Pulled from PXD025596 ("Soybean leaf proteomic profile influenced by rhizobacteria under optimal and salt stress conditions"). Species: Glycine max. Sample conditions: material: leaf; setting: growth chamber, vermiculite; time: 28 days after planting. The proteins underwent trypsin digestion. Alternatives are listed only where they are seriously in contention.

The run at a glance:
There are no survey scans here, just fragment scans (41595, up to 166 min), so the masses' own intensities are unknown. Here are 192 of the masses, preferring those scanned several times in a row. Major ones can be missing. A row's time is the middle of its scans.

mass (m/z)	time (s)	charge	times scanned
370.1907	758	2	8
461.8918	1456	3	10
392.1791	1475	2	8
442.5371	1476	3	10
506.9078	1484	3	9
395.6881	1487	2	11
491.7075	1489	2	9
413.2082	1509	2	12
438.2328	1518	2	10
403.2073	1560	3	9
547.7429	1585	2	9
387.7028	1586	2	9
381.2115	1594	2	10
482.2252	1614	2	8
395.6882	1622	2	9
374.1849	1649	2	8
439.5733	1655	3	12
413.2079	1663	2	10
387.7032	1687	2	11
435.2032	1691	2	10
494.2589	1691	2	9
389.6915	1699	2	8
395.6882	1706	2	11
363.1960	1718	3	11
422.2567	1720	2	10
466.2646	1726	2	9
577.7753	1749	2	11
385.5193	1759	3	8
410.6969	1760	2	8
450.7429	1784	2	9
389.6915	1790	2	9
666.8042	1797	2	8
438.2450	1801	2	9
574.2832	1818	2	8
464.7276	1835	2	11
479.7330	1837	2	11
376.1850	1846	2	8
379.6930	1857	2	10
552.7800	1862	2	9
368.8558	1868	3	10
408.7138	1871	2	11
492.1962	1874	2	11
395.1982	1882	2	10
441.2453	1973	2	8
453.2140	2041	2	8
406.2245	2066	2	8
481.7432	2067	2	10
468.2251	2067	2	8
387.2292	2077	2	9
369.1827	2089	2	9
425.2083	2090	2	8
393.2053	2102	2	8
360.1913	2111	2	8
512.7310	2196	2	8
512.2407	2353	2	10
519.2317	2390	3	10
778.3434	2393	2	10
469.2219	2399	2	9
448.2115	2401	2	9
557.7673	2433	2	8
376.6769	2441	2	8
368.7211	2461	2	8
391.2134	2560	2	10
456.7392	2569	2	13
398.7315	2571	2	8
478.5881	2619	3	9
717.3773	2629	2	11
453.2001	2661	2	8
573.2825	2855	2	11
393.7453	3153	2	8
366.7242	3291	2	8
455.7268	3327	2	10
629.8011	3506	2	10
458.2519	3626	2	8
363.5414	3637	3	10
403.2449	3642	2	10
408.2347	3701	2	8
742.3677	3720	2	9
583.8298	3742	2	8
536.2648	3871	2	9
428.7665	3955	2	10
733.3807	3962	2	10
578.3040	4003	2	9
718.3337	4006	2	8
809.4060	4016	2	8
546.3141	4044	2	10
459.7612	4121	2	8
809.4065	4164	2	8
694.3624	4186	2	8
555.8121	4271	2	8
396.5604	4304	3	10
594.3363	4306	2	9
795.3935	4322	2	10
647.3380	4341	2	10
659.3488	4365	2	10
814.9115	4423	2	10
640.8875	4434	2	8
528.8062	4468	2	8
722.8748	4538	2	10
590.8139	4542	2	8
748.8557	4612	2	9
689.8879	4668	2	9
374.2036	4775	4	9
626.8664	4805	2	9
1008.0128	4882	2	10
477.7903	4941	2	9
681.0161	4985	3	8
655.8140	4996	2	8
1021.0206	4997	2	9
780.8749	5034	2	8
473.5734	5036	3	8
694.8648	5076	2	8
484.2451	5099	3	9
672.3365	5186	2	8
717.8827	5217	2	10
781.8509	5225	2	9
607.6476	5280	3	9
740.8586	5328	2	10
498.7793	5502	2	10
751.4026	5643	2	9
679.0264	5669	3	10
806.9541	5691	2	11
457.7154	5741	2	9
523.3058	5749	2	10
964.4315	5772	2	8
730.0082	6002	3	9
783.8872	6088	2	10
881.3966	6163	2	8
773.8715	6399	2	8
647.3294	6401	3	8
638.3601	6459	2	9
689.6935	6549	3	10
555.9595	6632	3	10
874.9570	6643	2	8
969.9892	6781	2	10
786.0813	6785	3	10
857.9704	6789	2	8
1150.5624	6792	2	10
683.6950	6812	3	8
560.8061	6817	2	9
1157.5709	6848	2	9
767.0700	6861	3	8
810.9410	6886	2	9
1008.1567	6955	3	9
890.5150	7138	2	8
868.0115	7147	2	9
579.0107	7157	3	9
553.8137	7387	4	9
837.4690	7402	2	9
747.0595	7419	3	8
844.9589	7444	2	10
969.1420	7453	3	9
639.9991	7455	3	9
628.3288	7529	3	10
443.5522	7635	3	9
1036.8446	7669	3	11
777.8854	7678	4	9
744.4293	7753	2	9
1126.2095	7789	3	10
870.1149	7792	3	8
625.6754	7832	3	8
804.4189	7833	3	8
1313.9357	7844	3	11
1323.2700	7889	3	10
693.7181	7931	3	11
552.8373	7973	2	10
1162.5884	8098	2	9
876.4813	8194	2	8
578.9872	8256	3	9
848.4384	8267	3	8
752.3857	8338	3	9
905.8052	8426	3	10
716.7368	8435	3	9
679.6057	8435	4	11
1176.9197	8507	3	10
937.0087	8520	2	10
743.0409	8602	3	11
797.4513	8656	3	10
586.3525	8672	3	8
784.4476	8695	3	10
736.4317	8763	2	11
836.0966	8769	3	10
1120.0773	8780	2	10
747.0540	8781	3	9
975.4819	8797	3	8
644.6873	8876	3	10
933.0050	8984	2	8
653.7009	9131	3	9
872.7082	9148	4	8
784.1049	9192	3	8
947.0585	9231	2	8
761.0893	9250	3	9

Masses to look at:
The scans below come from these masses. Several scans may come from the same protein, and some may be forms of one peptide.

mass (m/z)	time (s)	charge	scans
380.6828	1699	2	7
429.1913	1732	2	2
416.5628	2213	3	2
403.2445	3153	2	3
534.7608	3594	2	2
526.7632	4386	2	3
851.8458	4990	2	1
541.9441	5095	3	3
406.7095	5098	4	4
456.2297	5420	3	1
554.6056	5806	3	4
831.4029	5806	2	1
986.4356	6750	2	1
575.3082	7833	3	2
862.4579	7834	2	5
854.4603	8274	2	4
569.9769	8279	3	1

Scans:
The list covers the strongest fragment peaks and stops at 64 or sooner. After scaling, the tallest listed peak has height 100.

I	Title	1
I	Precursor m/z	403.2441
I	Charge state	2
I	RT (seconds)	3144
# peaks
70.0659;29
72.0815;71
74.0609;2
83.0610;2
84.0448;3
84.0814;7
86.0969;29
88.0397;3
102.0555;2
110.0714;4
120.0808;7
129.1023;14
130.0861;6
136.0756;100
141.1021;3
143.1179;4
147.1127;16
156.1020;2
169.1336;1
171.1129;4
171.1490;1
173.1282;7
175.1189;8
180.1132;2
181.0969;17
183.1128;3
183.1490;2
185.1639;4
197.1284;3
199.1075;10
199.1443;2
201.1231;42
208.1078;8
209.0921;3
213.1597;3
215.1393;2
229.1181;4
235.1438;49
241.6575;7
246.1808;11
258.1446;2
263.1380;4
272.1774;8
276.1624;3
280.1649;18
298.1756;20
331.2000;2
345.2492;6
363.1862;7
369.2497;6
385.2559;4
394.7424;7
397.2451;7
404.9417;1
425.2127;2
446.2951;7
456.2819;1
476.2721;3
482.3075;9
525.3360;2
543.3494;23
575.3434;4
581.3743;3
Labelled peaks: 147.11 (y(1) +K); 246.18 (y(2) +V); 345.25 (y(3) +V); 446.30 (y(4) +T); 543.35 (y(5) +P); 272.18 (y(5)++); 263.14 (b(2) +VY); 129.10 (y(1)-H2O); 130.09 (y(1)-NH3); 215.14 (y(4)-NH3++); 525.34 (y(5)-H2O); 235.14 (a(2)); 171.11 (internal PT-CO); 171.15 (internal VV-CO); 173.13 (internal TV-CO); 181.10 (internal PT-H2O); 183.11 (internal TV-H2O); 199.11 (internal PT); 199.14 (internal VV); 201.12 (internal TV); 280.16 (internal PTV-H2O); 298.18 (internal PTV); 397.25 (internal PTVV); 70.07 (P immonium); 72.08 (V immonium); 74.06 (T immonium); 84.08 (K-NH3 immonium); 136.08 (Y immonium)
Possible identities:
* VYPTVVK	95%
Protein: Thioredoxin domain-containing protein (LOC100814030, A0A0R4J537)

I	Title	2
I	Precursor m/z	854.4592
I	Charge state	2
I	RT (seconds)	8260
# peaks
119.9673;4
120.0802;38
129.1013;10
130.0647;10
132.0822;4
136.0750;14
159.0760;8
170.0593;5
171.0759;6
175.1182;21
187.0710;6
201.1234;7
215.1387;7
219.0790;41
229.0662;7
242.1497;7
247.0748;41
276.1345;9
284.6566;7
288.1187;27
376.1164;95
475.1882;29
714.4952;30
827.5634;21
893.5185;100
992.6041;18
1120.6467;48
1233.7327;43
Labelled peaks: 175.12 (y(1) +R); 893.52 (y(7)); 992.60 (y(8) +V); 1120.65 (y(9) +Q); 1233.73 (y(10) +I); 247.07 (b(2) +DM); 376.12 (b(3) +E); 475.19 (b(4) +V); 229.07 (b(2)-H2O); 219.08 (a(2)); 242.15 (internal IQ); 120.08 (F immonium)
Possible identities:
* DMEVIQVPTFLFIR	99%
Protein: Thioredoxin domain-containing protein (LOC100814030, A0A0R4J537)

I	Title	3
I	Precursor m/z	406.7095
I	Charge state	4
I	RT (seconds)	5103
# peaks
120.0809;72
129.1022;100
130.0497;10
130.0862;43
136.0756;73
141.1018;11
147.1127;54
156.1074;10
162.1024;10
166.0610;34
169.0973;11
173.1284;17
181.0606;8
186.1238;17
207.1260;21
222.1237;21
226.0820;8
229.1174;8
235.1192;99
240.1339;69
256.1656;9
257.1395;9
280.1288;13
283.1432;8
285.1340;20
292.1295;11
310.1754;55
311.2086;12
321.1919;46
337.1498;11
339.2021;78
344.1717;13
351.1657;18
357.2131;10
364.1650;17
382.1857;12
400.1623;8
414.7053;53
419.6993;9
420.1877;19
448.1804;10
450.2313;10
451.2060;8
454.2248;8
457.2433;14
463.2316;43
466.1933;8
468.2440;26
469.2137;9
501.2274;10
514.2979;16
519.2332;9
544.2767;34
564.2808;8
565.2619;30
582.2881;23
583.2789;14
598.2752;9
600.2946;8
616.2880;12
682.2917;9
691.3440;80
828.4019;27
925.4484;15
Labelled peaks: 147.11 (y(1) +K); 310.18 (y(2) +Y); 457.24 (y(3) +F); 544.28 (y(4) +S); 691.34 (y(5) +F); 828.40 (y(6) +H); 414.71 (y(6)++); 925.45 (y(7) +P); 463.23 (y(7)++); 357.21 (b(3) +EKV); 600.29 (b(5) +EN); 129.10 (y(1)-H2O); 130.09 (y(1)-NH3); 454.22 (y(7)-H2O++); 240.13 (b(2)-H2O); 339.20 (b(3)-H2O); 468.24 (b(4)-H2O); 235.12 (b(4)-NH3++); 582.29 (b(5)-H2O); 229.12 (internal VE); 257.14 (internal HF-CO); 285.13 (internal HF); 382.19 (internal PHF); 519.23 (internal HFSF); 616.29 (internal PHFSF); 120.08 (F immonium); 136.08 (Y immonium)
Possible identities:
* EKVENVPHFSFYK	99%
Protein: Thioredoxin domain-containing protein (LOC100814030, A0A0R4J537)

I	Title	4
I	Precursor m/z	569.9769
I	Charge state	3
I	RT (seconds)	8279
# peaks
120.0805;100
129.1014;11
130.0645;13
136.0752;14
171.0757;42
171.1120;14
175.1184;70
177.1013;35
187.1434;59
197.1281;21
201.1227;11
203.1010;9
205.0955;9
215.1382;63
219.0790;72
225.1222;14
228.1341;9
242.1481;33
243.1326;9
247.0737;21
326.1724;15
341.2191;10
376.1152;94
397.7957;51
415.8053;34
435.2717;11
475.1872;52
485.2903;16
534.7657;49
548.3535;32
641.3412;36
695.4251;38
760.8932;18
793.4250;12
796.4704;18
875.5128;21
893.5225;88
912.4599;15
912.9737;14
Same neutral mass as scan 2, in a different charge state and at about the same time. Shared peaks include that scan's b(2), b(3), b(4), y(1) and y(7).
Labelled peaks: 175.12 (y(1) +R); 435.27 (y(3) +FI); 548.35 (y(4) +L); 695.43 (y(5) +F); 796.47 (y(6) +T); 893.52 (y(7) +P); 247.07 (b(2) +DM); 376.12 (b(3) +E); 475.19 (b(4) +V); 912.46 (b(8)); 875.51 (y(7)-H2O); 219.08 (a(2)); 197.13 (internal VP); 228.13 (internal QV); 242.15 (internal IQ); 341.22 (internal VIQ); 120.08 (F immonium)
Possible identities:
* DMEVIQVPTFLFIR	99%
Protein: Thioredoxin domain-containing protein (LOC100814030, A0A0R4J537)

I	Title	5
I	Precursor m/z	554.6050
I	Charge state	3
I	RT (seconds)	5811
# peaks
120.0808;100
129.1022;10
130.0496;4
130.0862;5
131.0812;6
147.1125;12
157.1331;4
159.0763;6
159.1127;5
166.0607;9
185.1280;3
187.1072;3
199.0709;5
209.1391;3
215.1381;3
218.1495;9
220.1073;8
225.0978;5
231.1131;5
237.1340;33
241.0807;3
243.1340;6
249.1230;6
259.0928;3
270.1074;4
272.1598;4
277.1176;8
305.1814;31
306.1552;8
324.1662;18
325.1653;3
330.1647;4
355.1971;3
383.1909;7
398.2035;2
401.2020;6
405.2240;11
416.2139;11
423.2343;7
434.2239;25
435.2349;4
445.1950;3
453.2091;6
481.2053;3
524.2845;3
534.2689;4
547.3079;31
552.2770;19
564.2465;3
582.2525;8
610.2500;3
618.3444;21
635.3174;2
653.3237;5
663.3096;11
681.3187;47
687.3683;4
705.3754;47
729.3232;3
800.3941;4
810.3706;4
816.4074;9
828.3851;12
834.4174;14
Labelled peaks: 147.11 (y(1) +K); 218.15 (y(2) +A); 305.18 (y(3) +S); 434.22 (y(4) +E); 547.31 (y(5) +L); 618.34 (y(6) +A); 705.38 (y(7) +S); 834.42 (y(8) +E); 237.13 (b(2) +VH); 324.17 (b(3) +S); 423.23 (b(4) +V); 552.28 (b(5) +E); 681.32 (b(6) +E); 828.39 (b(7) +F); 129.10 (y(1)-H2O); 130.09 (y(1)-NH3); 416.21 (y(4)-H2O); 687.37 (y(7)-H2O); 816.41 (y(8)-H2O); 306.16 (b(3)-H2O); 405.22 (b(4)-H2O); 534.27 (b(5)-H2O); 663.31 (b(6)-H2O); 810.37 (b(7)-H2O); 209.14 (a(2)); 524.28 (a(5)); 653.32 (a(6)); 800.39 (a(7)); 131.08 (internal SA-CO); 157.13 (internal AL-CO); 159.08 (internal SA); 159.11 (internal SV-CO); 185.13 (internal AL); 187.11 (internal SV); 215.14 (internal LE-CO); 225.10 (internal HS); 241.08 (internal EE-H2O); 243.13 (internal LE); 249.12 (internal EF-CO); 259.09 (internal EE); 272.16 (internal SAL); 277.12 (internal EF); 330.16 (internal LES); 401.20 (internal ESAL); 445.20 (internal SVEE); 453.21 (internal HSVE); 120.08 (F immonium)
Possible identities:
* VHSVEEFESALESAK	99%
Protein: Thioredoxin domain-containing protein (LOC100814030, A0A0R4J537)

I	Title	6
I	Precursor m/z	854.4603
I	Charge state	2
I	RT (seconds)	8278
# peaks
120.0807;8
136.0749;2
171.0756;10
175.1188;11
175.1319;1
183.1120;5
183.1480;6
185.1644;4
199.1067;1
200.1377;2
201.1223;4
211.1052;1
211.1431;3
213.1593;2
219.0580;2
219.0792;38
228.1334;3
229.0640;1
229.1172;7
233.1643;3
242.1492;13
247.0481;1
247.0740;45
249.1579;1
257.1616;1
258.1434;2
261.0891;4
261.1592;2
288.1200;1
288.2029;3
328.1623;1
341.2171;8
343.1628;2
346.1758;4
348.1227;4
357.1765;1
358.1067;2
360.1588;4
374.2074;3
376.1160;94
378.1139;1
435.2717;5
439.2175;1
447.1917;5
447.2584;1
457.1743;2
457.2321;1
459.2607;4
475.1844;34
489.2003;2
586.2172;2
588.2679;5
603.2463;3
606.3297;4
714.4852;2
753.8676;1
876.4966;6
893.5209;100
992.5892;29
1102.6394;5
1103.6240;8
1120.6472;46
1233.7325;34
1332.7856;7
Same precursor as scan 2 and at about the same time. Shared peaks include scan 2's b(2), b(3), b(4), y(1), y(7), y(8), y(9) and y(10).
Labelled peaks: 175.12 (y(1) +R); 288.20 (y(2) +I); 435.27 (y(3) +F); 893.52 (y(7)); 992.59 (y(8) +V); 1120.65 (y(9) +Q); 1233.73 (y(10) +I); 247.07 (b(2) +DM); 376.12 (b(3) +E); 475.18 (b(4) +V); 588.27 (b(5) +I); 876.50 (y(7)-NH3); 1102.64 (y(9)-H2O); 1103.62 (y(9)-NH3); 229.06 (b(2)-H2O); 358.11 (b(3)-H2O); 457.17 (b(4)-H2O); 219.08 (a(2)); 348.12 (a(3)); 447.19 (a(4)); 185.16 (internal VI-CO); 199.11 (internal PT); 200.14 (internal QV-CO); 201.12 (internal EV-CO); 211.11 (internal EV-H2O); 213.16 (internal VI); 228.13 (internal QV); 229.12 (internal EV); 233.16 (internal FL-CO); 242.15 (internal IQ); 261.09 (internal ME); 261.16 (internal FL); 328.16 (internal PTF-H2O); 341.22 (internal VIQ); 346.18 (internal PTF); 360.16 (internal MEV); 459.26 (internal PTFL); 606.33 (internal PTFLF); 120.08 (F immonium)
Possible identities:
* DMEVIQVPTFLFIR	99%
Protein: Thioredoxin domain-containing protein (LOC100814030, A0A0R4J537)

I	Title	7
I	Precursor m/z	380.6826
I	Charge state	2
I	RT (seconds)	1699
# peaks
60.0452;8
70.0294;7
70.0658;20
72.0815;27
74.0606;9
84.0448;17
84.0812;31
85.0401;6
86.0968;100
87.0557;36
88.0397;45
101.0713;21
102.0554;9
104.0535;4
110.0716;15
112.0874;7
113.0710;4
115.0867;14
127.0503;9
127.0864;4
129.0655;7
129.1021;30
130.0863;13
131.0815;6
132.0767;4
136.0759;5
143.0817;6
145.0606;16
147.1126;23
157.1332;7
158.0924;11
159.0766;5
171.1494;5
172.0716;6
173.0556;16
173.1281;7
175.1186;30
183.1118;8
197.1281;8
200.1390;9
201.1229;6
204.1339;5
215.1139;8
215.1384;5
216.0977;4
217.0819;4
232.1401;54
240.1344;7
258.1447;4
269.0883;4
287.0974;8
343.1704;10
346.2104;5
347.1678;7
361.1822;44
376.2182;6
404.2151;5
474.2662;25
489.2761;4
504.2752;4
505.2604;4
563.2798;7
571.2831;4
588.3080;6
Labelled peaks: 175.12 (y(1) +R); 232.14 (y(2) +G); 361.18 (y(3) +E); 474.27 (y(4) +I); 588.31 (y(5) +N); 173.06 (b(2) +DG); 287.10 (b(3) +N); 158.09 (y(1)-NH3); 215.11 (y(2)-NH3); 343.17 (y(3)-H2O); 571.28 (y(5)-NH3); 269.09 (b(3)-H2O); 88.04 (a(1)); 145.06 (a(2)); 172.07 (internal GN); 84.04 (E-H2O immonium); 86.10 (L/I immonium); 87.06 (N immonium); 102.06 (E immonium); 112.09 (R-NH3 immonium)
Possible identities:
* DGNIEGR	98%
Protein: Thioredoxin domain-containing protein (LOC100814030, A0A0R4J537)

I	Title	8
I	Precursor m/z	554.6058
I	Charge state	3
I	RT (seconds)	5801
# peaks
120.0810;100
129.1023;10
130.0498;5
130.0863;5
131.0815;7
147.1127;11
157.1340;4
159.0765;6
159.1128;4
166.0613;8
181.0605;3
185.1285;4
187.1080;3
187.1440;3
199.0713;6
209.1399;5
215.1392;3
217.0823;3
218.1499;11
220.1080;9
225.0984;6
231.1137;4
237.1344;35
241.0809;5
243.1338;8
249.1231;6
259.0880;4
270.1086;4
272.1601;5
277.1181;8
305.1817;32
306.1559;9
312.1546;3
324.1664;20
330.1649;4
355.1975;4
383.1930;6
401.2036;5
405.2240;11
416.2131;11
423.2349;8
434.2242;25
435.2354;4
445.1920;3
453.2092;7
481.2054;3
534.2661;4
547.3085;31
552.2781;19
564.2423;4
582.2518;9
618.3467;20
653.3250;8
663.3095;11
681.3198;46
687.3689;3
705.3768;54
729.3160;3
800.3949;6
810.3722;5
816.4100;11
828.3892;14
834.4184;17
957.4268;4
The same precursor as scan 5 and at about the same time. The peaks in common include that scan's y(1), y(2), y(3), y(4), y(5), y(6), y(7) and y(8).
Labelled peaks: 147.11 (y(1) +K); 218.15 (y(2) +A); 305.18 (y(3) +S); 434.22 (y(4) +E); 547.31 (y(5) +L); 618.35 (y(6) +A); 705.38 (y(7) +S); 834.42 (y(8) +E); 237.13 (b(2) +VH); 324.17 (b(3) +S); 423.23 (b(4) +V); 552.28 (b(5) +E); 681.32 (b(6) +E); 828.39 (b(7) +F); 957.43 (b(8) +E); 129.10 (y(1)-H2O); 130.09 (y(1)-NH3); 416.21 (y(4)-H2O); 687.37 (y(7)-H2O); 816.41 (y(8)-H2O); 306.16 (b(3)-H2O); 405.22 (b(4)-H2O); 534.27 (b(5)-H2O); 663.31 (b(6)-H2O); 810.37 (b(7)-H2O); 209.14 (a(2)); 653.33 (a(6)); 800.39 (a(7)); 131.08 (internal SA-CO); 157.13 (internal AL-CO); 159.08 (internal SA); 159.11 (internal SV-CO); 185.13 (internal AL); 187.11 (internal SV); 199.07 (internal ES-H2O); 215.14 (internal LE-CO); 217.08 (internal ES); 225.10 (internal HS); 243.13 (internal LE); 249.12 (internal EF-CO); 272.16 (internal SAL); 277.12 (internal EF); 312.15 (internal LES-H2O); 330.16 (internal LES); 401.20 (internal ESAL); 445.19 (internal SVEE); 453.21 (internal HSVE); 120.08 (F immonium)
Possible identities:
* VHSVEEFESALESAK	99%
Protein: Thioredoxin domain-containing protein (LOC100814030, A0A0R4J537)

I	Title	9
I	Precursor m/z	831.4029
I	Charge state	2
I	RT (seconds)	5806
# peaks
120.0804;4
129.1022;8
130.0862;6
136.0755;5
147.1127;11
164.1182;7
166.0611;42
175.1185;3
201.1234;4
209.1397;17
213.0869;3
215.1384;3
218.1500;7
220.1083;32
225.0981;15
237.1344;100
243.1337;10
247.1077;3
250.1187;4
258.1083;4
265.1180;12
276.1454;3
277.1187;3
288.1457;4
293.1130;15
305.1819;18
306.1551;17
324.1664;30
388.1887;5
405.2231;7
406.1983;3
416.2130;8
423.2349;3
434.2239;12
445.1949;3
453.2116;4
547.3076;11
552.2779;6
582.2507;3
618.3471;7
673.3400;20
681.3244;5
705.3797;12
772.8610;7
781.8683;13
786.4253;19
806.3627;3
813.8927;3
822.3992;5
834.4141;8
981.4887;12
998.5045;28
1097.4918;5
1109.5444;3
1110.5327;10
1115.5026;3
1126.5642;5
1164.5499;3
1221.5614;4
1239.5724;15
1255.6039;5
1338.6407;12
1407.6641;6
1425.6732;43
The same neutral mass as scan 5, at another charge and at about the same time. Shared peaks include scan 5's y(1), y(2), y(3), y(4), y(5), y(6), y(7) and y(8).
Labelled peaks: 147.11 (y(1) +K); 218.15 (y(2) +A); 305.18 (y(3) +S); 434.22 (y(4) +E); 547.31 (y(5) +L); 618.35 (y(6) +A); 705.38 (y(7) +S); 834.41 (y(8) +E); 981.49 (y(9) +F); 1110.53 (y(10) +E); 1239.57 (y(11) +E); 1338.64 (y(12) +V); 1425.67 (y(13) +S); 781.87 (y(14)++ +H); 237.13 (b(2) +VH); 324.17 (b(3) +S); 423.23 (b(4) +V); 552.28 (b(5) +E); 681.32 (b(6) +E); 1115.50 (b(10)); 129.10 (y(1)-H2O); 130.09 (y(1)-NH3); 201.12 (y(2)-NH3); 416.21 (y(4)-H2O); 1221.56 (y(11)-H2O); 1407.66 (y(13)-H2O); 772.86 (y(14)-H2O++); 306.16 (b(3)-H2O); 405.22 (b(4)-H2O); 1097.49 (b(10)-H2O); 209.14 (a(2)); 822.40 (precursor-H2O++); 215.14 (internal LE-CO); 225.10 (internal HS); 243.13 (internal LE); 277.12 (internal EF); 445.19 (internal SVEE); 453.21 (internal HSVE); 120.08 (F immonium)
Possible identities:
* VHSVEEFESALESAK	99%
Protein: Thioredoxin domain-containing protein (LOC100814030, A0A0R4J537)
Looks chimeric with: EYLEQPDIPNTWR [z=2] - 175.12 (y(1)); 293.11 (b(2)); 406.20 (b(3)); 673.34 (y(5)); 786.43 (y(6)); 998.50 (y(8)); 1126.56 (y(9)); 1255.60 (y(10))

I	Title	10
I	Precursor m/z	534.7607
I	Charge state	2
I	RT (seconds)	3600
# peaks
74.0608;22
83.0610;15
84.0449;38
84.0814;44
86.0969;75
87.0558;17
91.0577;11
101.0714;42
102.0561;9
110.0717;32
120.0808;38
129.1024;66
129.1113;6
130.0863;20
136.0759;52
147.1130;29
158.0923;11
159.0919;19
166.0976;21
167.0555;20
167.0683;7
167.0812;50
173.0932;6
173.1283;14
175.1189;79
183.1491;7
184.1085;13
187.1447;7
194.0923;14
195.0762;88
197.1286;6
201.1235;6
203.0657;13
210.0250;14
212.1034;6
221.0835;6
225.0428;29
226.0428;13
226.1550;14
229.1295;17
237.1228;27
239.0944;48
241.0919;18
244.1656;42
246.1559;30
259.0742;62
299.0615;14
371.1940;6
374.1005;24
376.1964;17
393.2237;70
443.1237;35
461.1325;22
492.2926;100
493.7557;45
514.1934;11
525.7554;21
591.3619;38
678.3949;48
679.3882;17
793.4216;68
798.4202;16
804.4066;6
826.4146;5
Labelled peaks: 175.12 (y(1) +R); 246.16 (y(2) +A); 393.22 (y(3) +F); 492.29 (y(4) +V); 591.36 (y(5) +V); 678.39 (y(6) +S); 793.42 (y(7) +D); 158.09 (y(1)-NH3); 229.13 (y(2)-NH3); 376.20 (y(3)-NH3); 212.10 (b(2)-CH4SO); 259.07 (b(2)-NH3); 374.10 (b(3)-NH3); 461.13 (b(4)-NH3); 101.07 (a(1)); 525.76 (precursor-H2O++); 84.04 (Q-NH3 immonium); 120.08 (F immonium)
Possible identities:
* QM[+15.9949]DSVVFAR	99%
Protein: Thioredoxin domain-containing protein (LOC100814030, A0A0R4J537)

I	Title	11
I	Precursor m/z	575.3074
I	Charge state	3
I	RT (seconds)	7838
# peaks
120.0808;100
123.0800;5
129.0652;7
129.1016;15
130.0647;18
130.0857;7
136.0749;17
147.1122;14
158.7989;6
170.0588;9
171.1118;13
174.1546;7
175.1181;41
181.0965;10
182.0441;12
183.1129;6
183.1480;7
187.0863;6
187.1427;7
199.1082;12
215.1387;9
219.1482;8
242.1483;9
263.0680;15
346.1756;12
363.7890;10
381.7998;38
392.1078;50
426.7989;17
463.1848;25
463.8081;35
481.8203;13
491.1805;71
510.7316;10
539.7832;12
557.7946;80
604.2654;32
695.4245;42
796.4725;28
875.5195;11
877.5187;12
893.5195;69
Against scan 4, this peptide measures about 15.99 Da heavier. Recurring here: scan 4's y(1), y(5), y(6) and y(7). Shifted by that mass: scan 4's b(2) to 263.07, b(3) to 392.11, b(4) to 491.18.
Labelled peaks: 175.12 (y(1) +R); 695.42 (y(5)); 796.47 (y(6) +T); 893.52 (y(7) +P); 263.07 (b(2) +DM[+15.9949]); 392.11 (b(3) +E); 491.18 (b(4) +V); 604.27 (b(5) +I); 875.52 (y(7)-H2O); 463.18 (a(4)); 171.11 (internal PT-CO); 181.10 (internal PT-H2O); 199.11 (internal PT); 242.15 (internal IQ); 346.18 (internal PTF); 120.08 (F immonium)
Possible identities:
* DM[+15.9949]EVIQVPTFLFIR	99%
Protein: Thioredoxin domain-containing protein (LOC100814030, A0A0R4J537)

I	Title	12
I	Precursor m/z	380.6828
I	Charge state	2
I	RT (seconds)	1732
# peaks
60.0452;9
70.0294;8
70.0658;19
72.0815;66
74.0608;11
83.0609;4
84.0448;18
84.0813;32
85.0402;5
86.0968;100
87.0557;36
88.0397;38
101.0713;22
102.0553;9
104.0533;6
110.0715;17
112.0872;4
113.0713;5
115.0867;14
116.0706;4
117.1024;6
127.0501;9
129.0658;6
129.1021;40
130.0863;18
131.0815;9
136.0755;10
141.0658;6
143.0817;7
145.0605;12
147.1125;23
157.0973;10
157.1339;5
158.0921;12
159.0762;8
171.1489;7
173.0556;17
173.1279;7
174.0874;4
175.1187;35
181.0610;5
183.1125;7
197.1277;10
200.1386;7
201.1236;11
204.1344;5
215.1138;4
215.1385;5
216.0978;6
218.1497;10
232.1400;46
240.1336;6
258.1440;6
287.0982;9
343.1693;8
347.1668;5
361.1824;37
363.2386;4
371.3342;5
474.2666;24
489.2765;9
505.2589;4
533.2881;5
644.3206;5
The same precursor as scan 7. Recurring here: that scan's b(2), b(3), y(1), y(2), y(3) and y(4).
Labelled peaks: 175.12 (y(1) +R); 232.14 (y(2) +G); 361.18 (y(3) +E); 474.27 (y(4) +I); 173.06 (b(2) +DG); 287.10 (b(3) +N); 158.09 (y(1)-NH3); 215.11 (y(2)-NH3); 343.17 (y(3)-H2O); 88.04 (a(1)); 145.06 (a(2)); 84.04 (E-H2O immonium); 86.10 (L/I immonium); 87.06 (N immonium); 102.06 (E immonium); 112.09 (R-NH3 immonium)
Possible identities:
* DGNIEGR	95%
Protein: Thioredoxin domain-containing protein (LOC100814030, A0A0R4J537)

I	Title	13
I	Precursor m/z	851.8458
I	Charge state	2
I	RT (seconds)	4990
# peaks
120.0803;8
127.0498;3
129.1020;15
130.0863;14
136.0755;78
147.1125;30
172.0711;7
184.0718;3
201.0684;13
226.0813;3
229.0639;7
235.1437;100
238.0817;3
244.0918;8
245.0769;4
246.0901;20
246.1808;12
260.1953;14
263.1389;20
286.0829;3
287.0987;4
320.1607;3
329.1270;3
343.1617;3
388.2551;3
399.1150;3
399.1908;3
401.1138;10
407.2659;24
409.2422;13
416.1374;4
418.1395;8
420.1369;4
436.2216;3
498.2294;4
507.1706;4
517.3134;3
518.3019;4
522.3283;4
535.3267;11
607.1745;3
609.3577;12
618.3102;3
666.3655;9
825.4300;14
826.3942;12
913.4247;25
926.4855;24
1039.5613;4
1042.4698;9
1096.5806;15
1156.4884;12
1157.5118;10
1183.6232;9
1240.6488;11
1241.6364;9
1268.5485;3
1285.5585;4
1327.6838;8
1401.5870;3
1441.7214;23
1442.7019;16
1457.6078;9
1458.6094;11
Labelled peaks: 147.11 (y(1) +K); 260.20 (y(2) +L); 407.27 (y(3) +F); 535.33 (y(4) +Q); 666.37 (y(5) +M); 826.39 (y(6) +C[+57.0215]); 913.42 (y(7) +S); 1042.47 (y(8) +E); 1285.56 (y(10) +EN); 1457.61 (y(12) +GD); 246.09 (b(2) +MN); 418.14 (b(4) +GD); 129.10 (y(1)-H2O); 130.09 (y(1)-NH3); 517.31 (y(4)-H2O); 518.30 (y(4)-NH3); 229.06 (b(2)-NH3); 286.08 (b(3)-NH3); 401.11 (b(4)-NH3); 287.10 (internal NGD); 420.14 (internal C[+57.0215]MQ); 507.17 (internal SC[+57.0215]MQ); 120.08 (F immonium); 1458.61 (y(12) 13C)
Possible identities:
* MNGDENESC[+57.0215]MQFLK	99%
Protein: Thioredoxin domain-containing protein (LOC100814030, A0A0R4J537)
Looks chimeric with: YVGGSGSGLTSESLYVK [z=2] - 246.18 (y(2)); 263.14 (b(2)); 320.16 (b(3)); 409.24 (y(3)); 522.33 (y(4)); 609.36 (y(5)); 825.43 (y(7)); 926.49 (y(8)); 1039.56 (y(9)); 1183.62 (y(11)); 1240.65 (y(12)); 1441.72 (y(15))

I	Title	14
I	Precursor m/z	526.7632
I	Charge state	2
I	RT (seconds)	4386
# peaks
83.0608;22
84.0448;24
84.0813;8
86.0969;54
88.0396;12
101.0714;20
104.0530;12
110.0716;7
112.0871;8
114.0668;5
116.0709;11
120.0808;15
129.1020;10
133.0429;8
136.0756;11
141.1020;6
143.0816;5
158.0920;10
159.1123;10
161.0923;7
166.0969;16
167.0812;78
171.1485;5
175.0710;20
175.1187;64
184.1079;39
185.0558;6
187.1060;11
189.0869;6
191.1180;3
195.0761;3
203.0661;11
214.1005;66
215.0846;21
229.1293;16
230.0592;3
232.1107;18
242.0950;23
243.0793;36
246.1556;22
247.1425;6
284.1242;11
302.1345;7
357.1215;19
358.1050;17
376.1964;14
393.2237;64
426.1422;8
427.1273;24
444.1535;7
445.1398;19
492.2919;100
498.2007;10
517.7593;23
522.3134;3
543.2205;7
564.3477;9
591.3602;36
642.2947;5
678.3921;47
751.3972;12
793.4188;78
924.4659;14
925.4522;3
Relative to scan 10, the neutral mass is about 16.00 Da lighter. Shared peaks include that scan's y(1), y(2), y(3), y(4), y(5), y(6) and y(7).
Labelled peaks: 175.12 (y(1) +R); 246.16 (y(2) +A); 393.22 (y(3) +F); 492.29 (y(4) +V); 591.36 (y(5) +V); 678.39 (y(6) +S); 793.42 (y(7) +D); 924.47 (y(8) +M); 158.09 (y(1)-NH3); 229.13 (y(2)-NH3); 376.20 (y(3)-NH3); 242.10 (b(2)-H2O); 243.08 (b(2)-NH3); 357.12 (b(3)-H2O); 358.11 (b(3)-NH3); 444.15 (b(4)-H2O); 445.14 (b(4)-NH3); 543.22 (b(5)-H2O); 642.29 (b(6)-H2O); 101.07 (a(1)); 232.11 (a(2)); 517.76 (precursor-H2O++); 159.11 (internal SV-CO); 175.07 (internal DS-CO); 185.06 (internal DS-H2O); 187.11 (internal SV); 203.07 (internal DS); 247.14 (internal VF); 284.12 (internal DSV-H2O); 302.13 (internal DSV); 84.04 (Q-NH3 immonium); 88.04 (D immonium); 104.05 (M immonium); 112.09 (R-NH3 immonium); 120.08 (F immonium)
Possible identities:
* QMDSVVFAR	99%
Protein: Thioredoxin domain-containing protein (LOC100814030, A0A0R4J537)

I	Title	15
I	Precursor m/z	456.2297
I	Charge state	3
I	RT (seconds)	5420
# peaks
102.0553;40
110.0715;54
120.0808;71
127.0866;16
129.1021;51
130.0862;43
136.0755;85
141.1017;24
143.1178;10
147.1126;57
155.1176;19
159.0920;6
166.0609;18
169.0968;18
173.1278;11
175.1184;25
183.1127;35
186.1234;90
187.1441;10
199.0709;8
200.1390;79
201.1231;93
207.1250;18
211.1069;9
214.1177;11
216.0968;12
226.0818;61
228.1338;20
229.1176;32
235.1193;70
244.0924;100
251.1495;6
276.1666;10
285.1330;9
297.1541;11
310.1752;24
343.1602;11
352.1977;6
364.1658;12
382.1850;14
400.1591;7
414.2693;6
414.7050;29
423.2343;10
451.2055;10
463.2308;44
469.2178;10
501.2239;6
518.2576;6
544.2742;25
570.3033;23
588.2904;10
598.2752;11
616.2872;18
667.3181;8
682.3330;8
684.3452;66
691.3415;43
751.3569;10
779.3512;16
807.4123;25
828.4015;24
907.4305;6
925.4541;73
Relative to scan 3, this peptide measures about 257.14 Da lighter. The peaks in common include that scan's y(1), y(2), y(4), y(5), y(6), y(6)++, y(7) and y(7)++. Shifted by that mass: scan 3's b(5) to 343.16 (b(3) here).
Labelled peaks: 147.11 (y(1) +K); 310.18 (y(2) +Y); 544.27 (y(4) +SF); 691.34 (y(5) +F); 828.40 (y(6) +H); 414.71 (y(6)++); 925.45 (y(7) +P); 463.23 (y(7)++); 229.12 (b(2) +VE); 343.16 (b(3) +N); 129.10 (y(1)-H2O); 130.09 (y(1)-NH3); 211.11 (b(2)-H2O); 201.12 (a(2)); 186.12 (internal NV-CO); 207.13 (internal PH-CO); 214.12 (internal NV); 216.10 (internal EN-CO); 226.08 (internal EN-H2O); 235.12 (internal PH); 244.09 (internal EN); 285.13 (internal HF); 382.19 (internal PHF); 469.22 (internal PHFS); 616.29 (internal PHFSF); 779.35 (internal PHFSFY); 102.06 (E immonium); 110.07 (H immonium); 120.08 (F immonium); 136.08 (Y immonium)
Possible identities:
* VENVPHFSFYK	99%
Protein: Thioredoxin domain-containing protein (LOC100814030, A0A0R4J537)

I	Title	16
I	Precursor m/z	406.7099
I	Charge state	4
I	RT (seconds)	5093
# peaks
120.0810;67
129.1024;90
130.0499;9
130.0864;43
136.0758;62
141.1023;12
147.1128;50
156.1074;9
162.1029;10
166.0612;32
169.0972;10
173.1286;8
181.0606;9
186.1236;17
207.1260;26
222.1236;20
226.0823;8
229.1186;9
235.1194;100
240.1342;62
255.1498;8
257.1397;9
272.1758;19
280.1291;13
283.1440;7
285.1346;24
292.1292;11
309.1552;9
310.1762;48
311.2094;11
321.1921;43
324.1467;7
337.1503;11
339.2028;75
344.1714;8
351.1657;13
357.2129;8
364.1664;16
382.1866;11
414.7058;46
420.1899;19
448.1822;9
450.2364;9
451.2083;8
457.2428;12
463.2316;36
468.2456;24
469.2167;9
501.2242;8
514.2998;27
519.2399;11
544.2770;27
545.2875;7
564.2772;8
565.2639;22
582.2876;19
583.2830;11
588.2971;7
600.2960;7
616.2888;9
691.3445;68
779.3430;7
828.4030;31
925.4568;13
Same precursor as scan 3 and at about the same time. The peaks in common include scan 3's y(2), y(3), y(4), y(5), y(6), y(6)++, y(7) and y(7)++.
Labelled peaks: 147.11 (y(1) +K); 310.18 (y(2) +Y); 457.24 (y(3) +F); 544.28 (y(4) +S); 691.34 (y(5) +F); 828.40 (y(6) +H); 414.71 (y(6)++); 925.46 (y(7) +P); 463.23 (y(7)++); 309.16 (y(7)+++); 357.21 (b(3) +EKV); 600.30 (b(5) +EN); 129.10 (y(1)-H2O); 130.09 (y(1)-NH3); 240.13 (b(2)-H2O); 339.20 (b(3)-H2O); 468.25 (b(4)-H2O); 235.12 (b(4)-NH3++); 582.29 (b(5)-H2O); 229.12 (internal VE); 257.14 (internal HF-CO); 285.13 (internal HF); 382.19 (internal PHF); 469.22 (internal PHFS); 616.29 (internal PHFSF); 120.08 (F immonium); 136.08 (Y immonium)
Possible identities:
* EKVENVPHFSFYK	99%
Protein: Thioredoxin domain-containing protein (LOC100814030, A0A0R4J537)

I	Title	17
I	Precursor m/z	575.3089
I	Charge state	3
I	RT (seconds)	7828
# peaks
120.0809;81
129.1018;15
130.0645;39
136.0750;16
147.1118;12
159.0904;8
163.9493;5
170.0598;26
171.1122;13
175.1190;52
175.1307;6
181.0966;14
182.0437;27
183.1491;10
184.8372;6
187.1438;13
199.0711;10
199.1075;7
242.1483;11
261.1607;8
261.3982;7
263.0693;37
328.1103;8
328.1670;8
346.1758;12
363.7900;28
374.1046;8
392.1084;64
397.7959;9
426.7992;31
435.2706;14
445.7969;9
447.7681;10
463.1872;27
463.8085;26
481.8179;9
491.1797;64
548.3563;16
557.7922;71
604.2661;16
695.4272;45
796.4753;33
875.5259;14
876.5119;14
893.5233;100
The same precursor as scan 11 and at about the same time. Recurring here: that scan's b(2), b(3), b(4), b(5), y(1), y(5), y(6) and y(7).
Labelled peaks: 175.12 (y(1) +R); 435.27 (y(3) +FI); 548.36 (y(4) +L); 695.43 (y(5) +F); 796.48 (y(6) +T); 893.52 (y(7) +P); 263.07 (b(2) +DM[+15.9949]); 392.11 (b(3) +E); 491.18 (b(4) +V); 604.27 (b(5) +I); 199.07 (b(2)-CH4SO); 374.10 (b(3)-H2O); 463.19 (a(4)); 171.11 (internal PT-CO); 181.10 (internal PT-H2O); 199.11 (internal PT); 242.15 (internal IQ); 261.16 (internal FL); 328.17 (internal PTF-H2O); 346.18 (internal PTF); 120.08 (F immonium)
Possible identities:
* DM[+15.9949]EVIQVPTFLFIR	99%
Protein: Thioredoxin domain-containing protein (LOC100814030, A0A0R4J537)

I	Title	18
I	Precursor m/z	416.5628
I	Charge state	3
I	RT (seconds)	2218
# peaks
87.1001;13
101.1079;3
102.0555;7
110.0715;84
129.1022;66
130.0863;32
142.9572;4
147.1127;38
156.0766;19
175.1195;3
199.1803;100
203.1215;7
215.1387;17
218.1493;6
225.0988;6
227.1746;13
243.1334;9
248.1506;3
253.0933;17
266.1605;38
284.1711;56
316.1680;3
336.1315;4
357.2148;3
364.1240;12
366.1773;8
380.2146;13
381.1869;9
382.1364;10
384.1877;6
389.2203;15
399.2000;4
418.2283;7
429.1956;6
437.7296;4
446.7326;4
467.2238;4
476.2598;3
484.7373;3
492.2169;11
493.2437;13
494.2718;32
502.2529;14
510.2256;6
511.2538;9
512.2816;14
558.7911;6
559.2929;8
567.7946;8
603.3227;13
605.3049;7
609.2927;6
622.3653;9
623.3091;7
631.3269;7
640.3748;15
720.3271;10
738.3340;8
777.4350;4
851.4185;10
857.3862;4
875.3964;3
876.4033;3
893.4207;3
Labelled peaks: 147.11 (y(1) +K); 284.17 (y(2) +H); 399.20 (y(3) +D); 512.28 (y(4) +L); 640.37 (y(5) +K); 777.44 (y(6) +H); 389.22 (y(6)++); 446.73 (y(7)++ +D); 511.25 (y(8)++ +E); 567.79 (y(9)++ +I); 227.17 (b(2) +LI); 129.10 (y(1)-H2O); 130.09 (y(1)-NH3); 266.16 (y(2)-H2O); 381.19 (y(3)-H2O); 494.27 (y(4)-H2O); 622.37 (y(5)-H2O); 380.21 (y(6)-H2O++); 437.73 (y(7)-H2O++); 502.25 (y(8)-H2O++); 558.79 (y(9)-H2O++); 199.18 (a(2)); 215.14 (internal IE-CO); 225.10 (internal DH-CO); 243.13 (internal IE); 253.09 (internal DH); 357.21 (internal KLD); 364.12 (internal EDH-H2O); 366.18 (internal LDH); 382.14 (internal EDH); 510.23 (internal EDHK); 101.11 (K immonium); 102.06 (E immonium); 110.07 (H immonium); 559.29 (y(9)-H2O++ 13C)
Possible identities:
* LIEDHKLDHK	99%
Protein: Thioredoxin domain-containing protein (LOC100814030, A0A0R4J537)

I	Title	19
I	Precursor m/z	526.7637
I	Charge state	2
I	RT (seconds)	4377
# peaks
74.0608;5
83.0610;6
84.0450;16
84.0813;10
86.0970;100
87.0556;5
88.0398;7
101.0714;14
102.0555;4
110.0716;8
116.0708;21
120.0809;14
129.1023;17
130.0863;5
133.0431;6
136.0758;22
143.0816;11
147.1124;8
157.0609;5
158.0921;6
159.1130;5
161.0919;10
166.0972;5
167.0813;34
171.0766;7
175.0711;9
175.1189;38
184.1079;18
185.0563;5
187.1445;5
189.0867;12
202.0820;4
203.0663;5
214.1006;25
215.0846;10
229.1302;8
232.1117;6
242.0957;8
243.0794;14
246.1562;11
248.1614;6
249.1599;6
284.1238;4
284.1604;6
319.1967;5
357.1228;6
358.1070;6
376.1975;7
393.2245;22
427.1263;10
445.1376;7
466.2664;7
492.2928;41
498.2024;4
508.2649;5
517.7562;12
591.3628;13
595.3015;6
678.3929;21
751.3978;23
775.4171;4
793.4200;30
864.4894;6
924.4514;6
Same precursor as scan 14 and at about the same time. The peaks in common include that scan's y(1), y(2), y(3), y(4), y(5), y(6) and y(7).
Labelled peaks: 175.12 (y(1) +R); 246.16 (y(2) +A); 393.22 (y(3) +F); 492.29 (y(4) +V); 591.36 (y(5) +V); 678.39 (y(6) +S); 793.42 (y(7) +D); 158.09 (y(1)-NH3); 229.13 (y(2)-NH3); 376.20 (y(3)-NH3); 775.42 (y(7)-H2O); 242.10 (b(2)-H2O); 243.08 (b(2)-NH3); 357.12 (b(3)-H2O); 358.11 (b(3)-NH3); 445.14 (b(4)-NH3); 101.07 (a(1)); 232.11 (a(2)); 517.76 (precursor-H2O++); 84.05 (Q-NH3 immonium); 88.04 (D immonium); 120.08 (F immonium)
Possible identities:
* QMDSVVFAR	99%
Protein: Thioredoxin domain-containing protein (LOC100814030, A0A0R4J537)

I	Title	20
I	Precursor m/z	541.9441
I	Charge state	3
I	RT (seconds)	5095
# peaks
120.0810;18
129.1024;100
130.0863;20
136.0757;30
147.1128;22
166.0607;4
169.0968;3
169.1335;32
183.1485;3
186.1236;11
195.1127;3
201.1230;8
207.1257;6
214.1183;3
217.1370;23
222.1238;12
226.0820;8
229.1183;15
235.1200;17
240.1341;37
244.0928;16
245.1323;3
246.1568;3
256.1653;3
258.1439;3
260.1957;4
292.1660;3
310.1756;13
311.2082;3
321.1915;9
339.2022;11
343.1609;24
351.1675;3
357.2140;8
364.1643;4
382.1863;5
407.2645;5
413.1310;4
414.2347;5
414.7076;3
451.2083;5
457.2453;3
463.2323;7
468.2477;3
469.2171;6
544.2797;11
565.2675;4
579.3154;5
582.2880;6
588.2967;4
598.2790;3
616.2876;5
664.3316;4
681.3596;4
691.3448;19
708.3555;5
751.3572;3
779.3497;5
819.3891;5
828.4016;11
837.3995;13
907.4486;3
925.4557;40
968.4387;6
Same neutral mass as scan 16, at another charge and at about the same time. Shared peaks include that scan's y(2), y(3), y(4), y(5), y(6), y(6)++, y(7) and y(7)++.
Labelled peaks: 147.11 (y(1) +K); 310.18 (y(2) +Y); 457.25 (y(3) +F); 544.28 (y(4) +S); 691.34 (y(5) +F); 828.40 (y(6) +H); 414.71 (y(6)++); 925.46 (y(7) +P); 463.23 (y(7)++); 258.14 (b(2) +EK); 357.21 (b(3) +V); 129.10 (y(1)-H2O); 130.09 (y(1)-NH3); 292.17 (y(2)-H2O); 907.45 (y(7)-H2O); 240.13 (b(2)-H2O); 339.20 (b(3)-H2O); 468.25 (b(4)-H2O); 235.12 (b(4)-NH3++); 582.29 (b(5)-H2O); 681.36 (b(6)-H2O); 186.12 (internal NV-CO); 201.12 (internal VE-CO); 214.12 (internal NV); 226.08 (internal EN-H2O); 229.12 (internal VE); 244.09 (internal EN); 343.16 (internal VEN); 382.19 (internal PHF); 469.22 (internal PHFS); 616.29 (internal PHFSF); 779.35 (internal PHFSFY); 120.08 (F immonium); 136.08 (Y immonium)
Possible identities:
* EKVENVPHFSFYK	99%
Protein: Thioredoxin domain-containing protein (LOC100814030, A0A0R4J537)

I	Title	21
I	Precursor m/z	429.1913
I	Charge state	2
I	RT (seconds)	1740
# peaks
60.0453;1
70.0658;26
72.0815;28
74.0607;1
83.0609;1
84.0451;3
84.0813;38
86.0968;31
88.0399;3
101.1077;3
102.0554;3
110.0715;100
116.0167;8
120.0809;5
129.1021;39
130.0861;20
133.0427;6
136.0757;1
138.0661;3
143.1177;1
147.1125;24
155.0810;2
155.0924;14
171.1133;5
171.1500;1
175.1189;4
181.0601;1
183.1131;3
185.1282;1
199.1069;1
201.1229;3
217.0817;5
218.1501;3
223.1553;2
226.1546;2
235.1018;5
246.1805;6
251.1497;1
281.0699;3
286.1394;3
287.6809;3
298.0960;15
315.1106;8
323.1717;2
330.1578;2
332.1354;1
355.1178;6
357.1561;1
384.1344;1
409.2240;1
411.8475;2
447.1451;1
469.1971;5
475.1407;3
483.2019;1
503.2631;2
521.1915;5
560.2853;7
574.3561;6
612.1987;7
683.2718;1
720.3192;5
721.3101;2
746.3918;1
Labelled peaks: 147.11 (y(1) +K); 246.18 (y(2) +V); 503.26 (y(4) +PC[+57.0215]); 560.29 (y(5) +G); 720.32 (y(6) +C[+57.0215]); 298.10 (b(2) +HC[+57.0215]); 355.12 (b(3) +G); 612.20 (b(5) +PC[+57.0215]); 129.10 (y(1)-H2O); 130.09 (y(1)-NH3); 155.08 (internal GP); 315.11 (internal C[+57.0215]GP); 357.16 (internal PC[+57.0215]V); 475.14 (internal C[+57.0215]GPC[+57.0215]); 70.07 (P immonium); 72.08 (V immonium); 84.08 (K-NH3 immonium); 101.11 (K immonium); 110.07 (H immonium); 133.04 (C(cam) immonium)
Possible identities:
* HC[+57.0215]GPC[+57.0215]VK	99%
Protein: Thioredoxin domain-containing protein (LOC100814030, A0A0R4J537)

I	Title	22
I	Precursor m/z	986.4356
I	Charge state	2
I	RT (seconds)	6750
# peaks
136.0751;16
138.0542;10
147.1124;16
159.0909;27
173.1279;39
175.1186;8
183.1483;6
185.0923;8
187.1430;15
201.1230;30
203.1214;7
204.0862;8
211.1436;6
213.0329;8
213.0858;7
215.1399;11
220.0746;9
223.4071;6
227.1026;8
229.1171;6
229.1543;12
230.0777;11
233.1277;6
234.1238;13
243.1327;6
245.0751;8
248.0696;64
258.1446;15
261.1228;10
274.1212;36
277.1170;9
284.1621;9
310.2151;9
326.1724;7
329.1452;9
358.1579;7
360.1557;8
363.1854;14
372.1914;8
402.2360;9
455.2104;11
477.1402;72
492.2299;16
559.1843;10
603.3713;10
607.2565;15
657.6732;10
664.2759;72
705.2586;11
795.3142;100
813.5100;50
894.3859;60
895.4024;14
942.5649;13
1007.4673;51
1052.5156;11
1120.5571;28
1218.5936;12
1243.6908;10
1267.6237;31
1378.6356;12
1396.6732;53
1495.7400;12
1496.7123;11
Labelled peaks: 147.11 (y(1) +K); 363.19 (y(3) +SE); 492.23 (y(4) +E); 607.26 (y(5) +D); 664.28 (y(6) +G); 795.31 (y(7) +M); 894.39 (y(8) +V); 1007.47 (y(9) +L); 1120.56 (y(10) +I); 1267.62 (y(11) +F); 1396.67 (y(12) +E); 1495.74 (y(13) +V); 248.07 (b(2) +SC[+57.0215]); 477.14 (b(4) +ND); 705.26 (b(6) +VE); 258.14 (y(2)-H2O); 1378.64 (y(12)-H2O); 559.18 (b(5)-NH3); 220.07 (a(2)); 201.12 (internal VE-CO); 229.12 (internal VE); 230.08 (internal ND); 245.08 (internal DE); 277.12 (internal EF); 329.15 (internal NDV)
Possible identities:
* SC[+57.0215]NDVEFILVMGDESEK	99%
Protein: Thioredoxin domain-containing protein (LOC100814030, A0A0R4J537)

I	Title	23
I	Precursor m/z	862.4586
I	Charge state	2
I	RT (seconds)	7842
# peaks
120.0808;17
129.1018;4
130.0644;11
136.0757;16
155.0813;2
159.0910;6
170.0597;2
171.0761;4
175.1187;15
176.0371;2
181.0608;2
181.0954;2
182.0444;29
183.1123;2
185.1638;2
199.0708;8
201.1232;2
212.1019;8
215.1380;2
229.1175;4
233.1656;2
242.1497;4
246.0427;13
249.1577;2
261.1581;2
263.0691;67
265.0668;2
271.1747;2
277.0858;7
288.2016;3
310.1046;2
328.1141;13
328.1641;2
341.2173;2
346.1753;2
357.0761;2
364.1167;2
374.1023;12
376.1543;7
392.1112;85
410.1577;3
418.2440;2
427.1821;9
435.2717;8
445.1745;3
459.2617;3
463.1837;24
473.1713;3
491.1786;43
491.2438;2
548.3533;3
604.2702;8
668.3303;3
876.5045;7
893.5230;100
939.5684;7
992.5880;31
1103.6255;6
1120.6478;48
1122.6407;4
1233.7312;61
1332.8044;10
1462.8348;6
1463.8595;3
Same neutral mass as scan 17, in a different charge state and at about the same time. The peaks in common include scan 17's b(2), b(3), b(4), b(5), y(1), y(3), y(4) and y(7).
Labelled peaks: 175.12 (y(1) +R); 288.20 (y(2) +I); 435.27 (y(3) +F); 548.35 (y(4) +L); 893.52 (y(7) +PTF); 992.59 (y(8) +V); 1120.65 (y(9) +Q); 1233.73 (y(10) +I); 1332.80 (y(11) +V); 263.07 (b(2) +DM[+15.9949]); 392.11 (b(3) +E); 491.18 (b(4) +V); 604.27 (b(5) +I); 271.17 (y(2)-NH3); 418.24 (y(3)-NH3); 876.50 (y(7)-NH3); 1103.63 (y(9)-NH3); 199.07 (b(2)-CH4SO); 328.11 (b(3)-CH4SO); 374.10 (b(3)-H2O); 427.18 (b(4)-CH4SO); 473.17 (b(4)-H2O); 364.12 (a(3)); 463.18 (a(4)); 201.12 (internal EV-CO); 229.12 (internal EV); 233.17 (internal FL-CO); 242.15 (internal IQ); 261.16 (internal FL); 277.09 (internal M[+15.9949]E); 328.16 (internal PTF-H2O); 341.22 (internal VIQ); 346.18 (internal PTF); 376.15 (internal M[+15.9949]EV); 459.26 (internal PTFL); 120.08 (F immonium)
Possible identities:
* DM[+15.9949]EVIQVPTFLFIR	99%
Protein: Thioredoxin domain-containing protein (LOC100814030, A0A0R4J537)

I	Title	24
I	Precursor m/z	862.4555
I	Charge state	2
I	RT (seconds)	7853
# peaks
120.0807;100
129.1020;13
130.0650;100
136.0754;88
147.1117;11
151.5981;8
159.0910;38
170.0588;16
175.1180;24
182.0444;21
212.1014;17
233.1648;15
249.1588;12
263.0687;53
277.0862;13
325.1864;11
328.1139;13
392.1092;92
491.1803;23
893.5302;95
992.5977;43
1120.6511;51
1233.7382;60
Same neutral mass as scan 11, at another charge and at about the same time. Recurring here: that scan's b(2), b(3), b(4), y(1) and y(7).
Labelled peaks: 175.12 (y(1) +R); 893.53 (y(7)); 992.60 (y(8) +V); 1120.65 (y(9) +Q); 1233.74 (y(10) +I); 263.07 (b(2) +DM[+15.9949]); 392.11 (b(3) +E); 491.18 (b(4) +V); 328.11 (b(3)-CH4SO); 277.09 (internal M[+15.9949]E); 325.19 (internal QVP); 120.08 (F immonium)
Possible identities:
* DM[+15.9949]EVIQVPTFLFIR	99%
Protein: Thioredoxin domain-containing protein (LOC100814030, A0A0R4J537)

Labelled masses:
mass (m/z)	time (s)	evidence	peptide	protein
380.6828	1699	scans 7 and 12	DGNIEGR	Thioredoxin domain-containing protein (A0A0R4J537)
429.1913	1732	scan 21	HC[+57.0215]GPC[+57.0215]VK	Thioredoxin domain-containing protein (A0A0R4J537)
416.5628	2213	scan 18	LIEDHKLDHK	Thioredoxin domain-containing protein (A0A0R4J537)
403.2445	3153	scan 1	VYPTVVK	Thioredoxin domain-containing protein (A0A0R4J537)
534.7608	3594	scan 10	QM[+15.9949]DSVVFAR	Thioredoxin domain-containing protein (A0A0R4J537)
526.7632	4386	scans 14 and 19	QMDSVVFAR	Thioredoxin domain-containing protein (A0A0R4J537)
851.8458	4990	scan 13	MNGDENESC[+57.0215]MQFLK	Thioredoxin domain-containing protein (A0A0R4J537)
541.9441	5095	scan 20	EKVENVPHFSFYK	Thioredoxin domain-containing protein (A0A0R4J537)
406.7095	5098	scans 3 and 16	EKVENVPHFSFYK	Thioredoxin domain-containing protein (A0A0R4J537)
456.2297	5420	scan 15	VENVPHFSFYK	Thioredoxin domain-containing protein (A0A0R4J537)
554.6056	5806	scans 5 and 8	VHSVEEFESALESAK	Thioredoxin domain-containing protein (A0A0R4J537)
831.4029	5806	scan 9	VHSVEEFESALESAK	Thioredoxin domain-containing protein (A0A0R4J537)
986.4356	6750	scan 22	SC[+57.0215]NDVEFILVMGDESEK	Thioredoxin domain-containing protein (A0A0R4J537)
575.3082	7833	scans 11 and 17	DM[+15.9949]EVIQVPTFLFIR	Thioredoxin domain-containing protein (A0A0R4J537)
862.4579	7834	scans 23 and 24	DM[+15.9949]EVIQVPTFLFIR	Thioredoxin domain-containing protein (A0A0R4J537)
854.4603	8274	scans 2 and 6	DMEVIQVPTFLFIR	Thioredoxin domain-containing protein (A0A0R4J537)
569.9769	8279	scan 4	DMEVIQVPTFLFIR	Thioredoxin domain-containing protein (A0A0R4J537)

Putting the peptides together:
- Scans 1, 2, 3, 4, 5, 6, 7, 8, 9, 10, 11, 12, 13, 14, 15, 16, 17, 18, 19, 20, 21, 22, 23 and 24: 11 peptides of Thioredoxin domain-containing protein (LOC100814030, A0A0R4J537). These scans cover residues 69-83, 112-128, 136-148, 190-199, 209-222 and 226-269 of its 292 residues.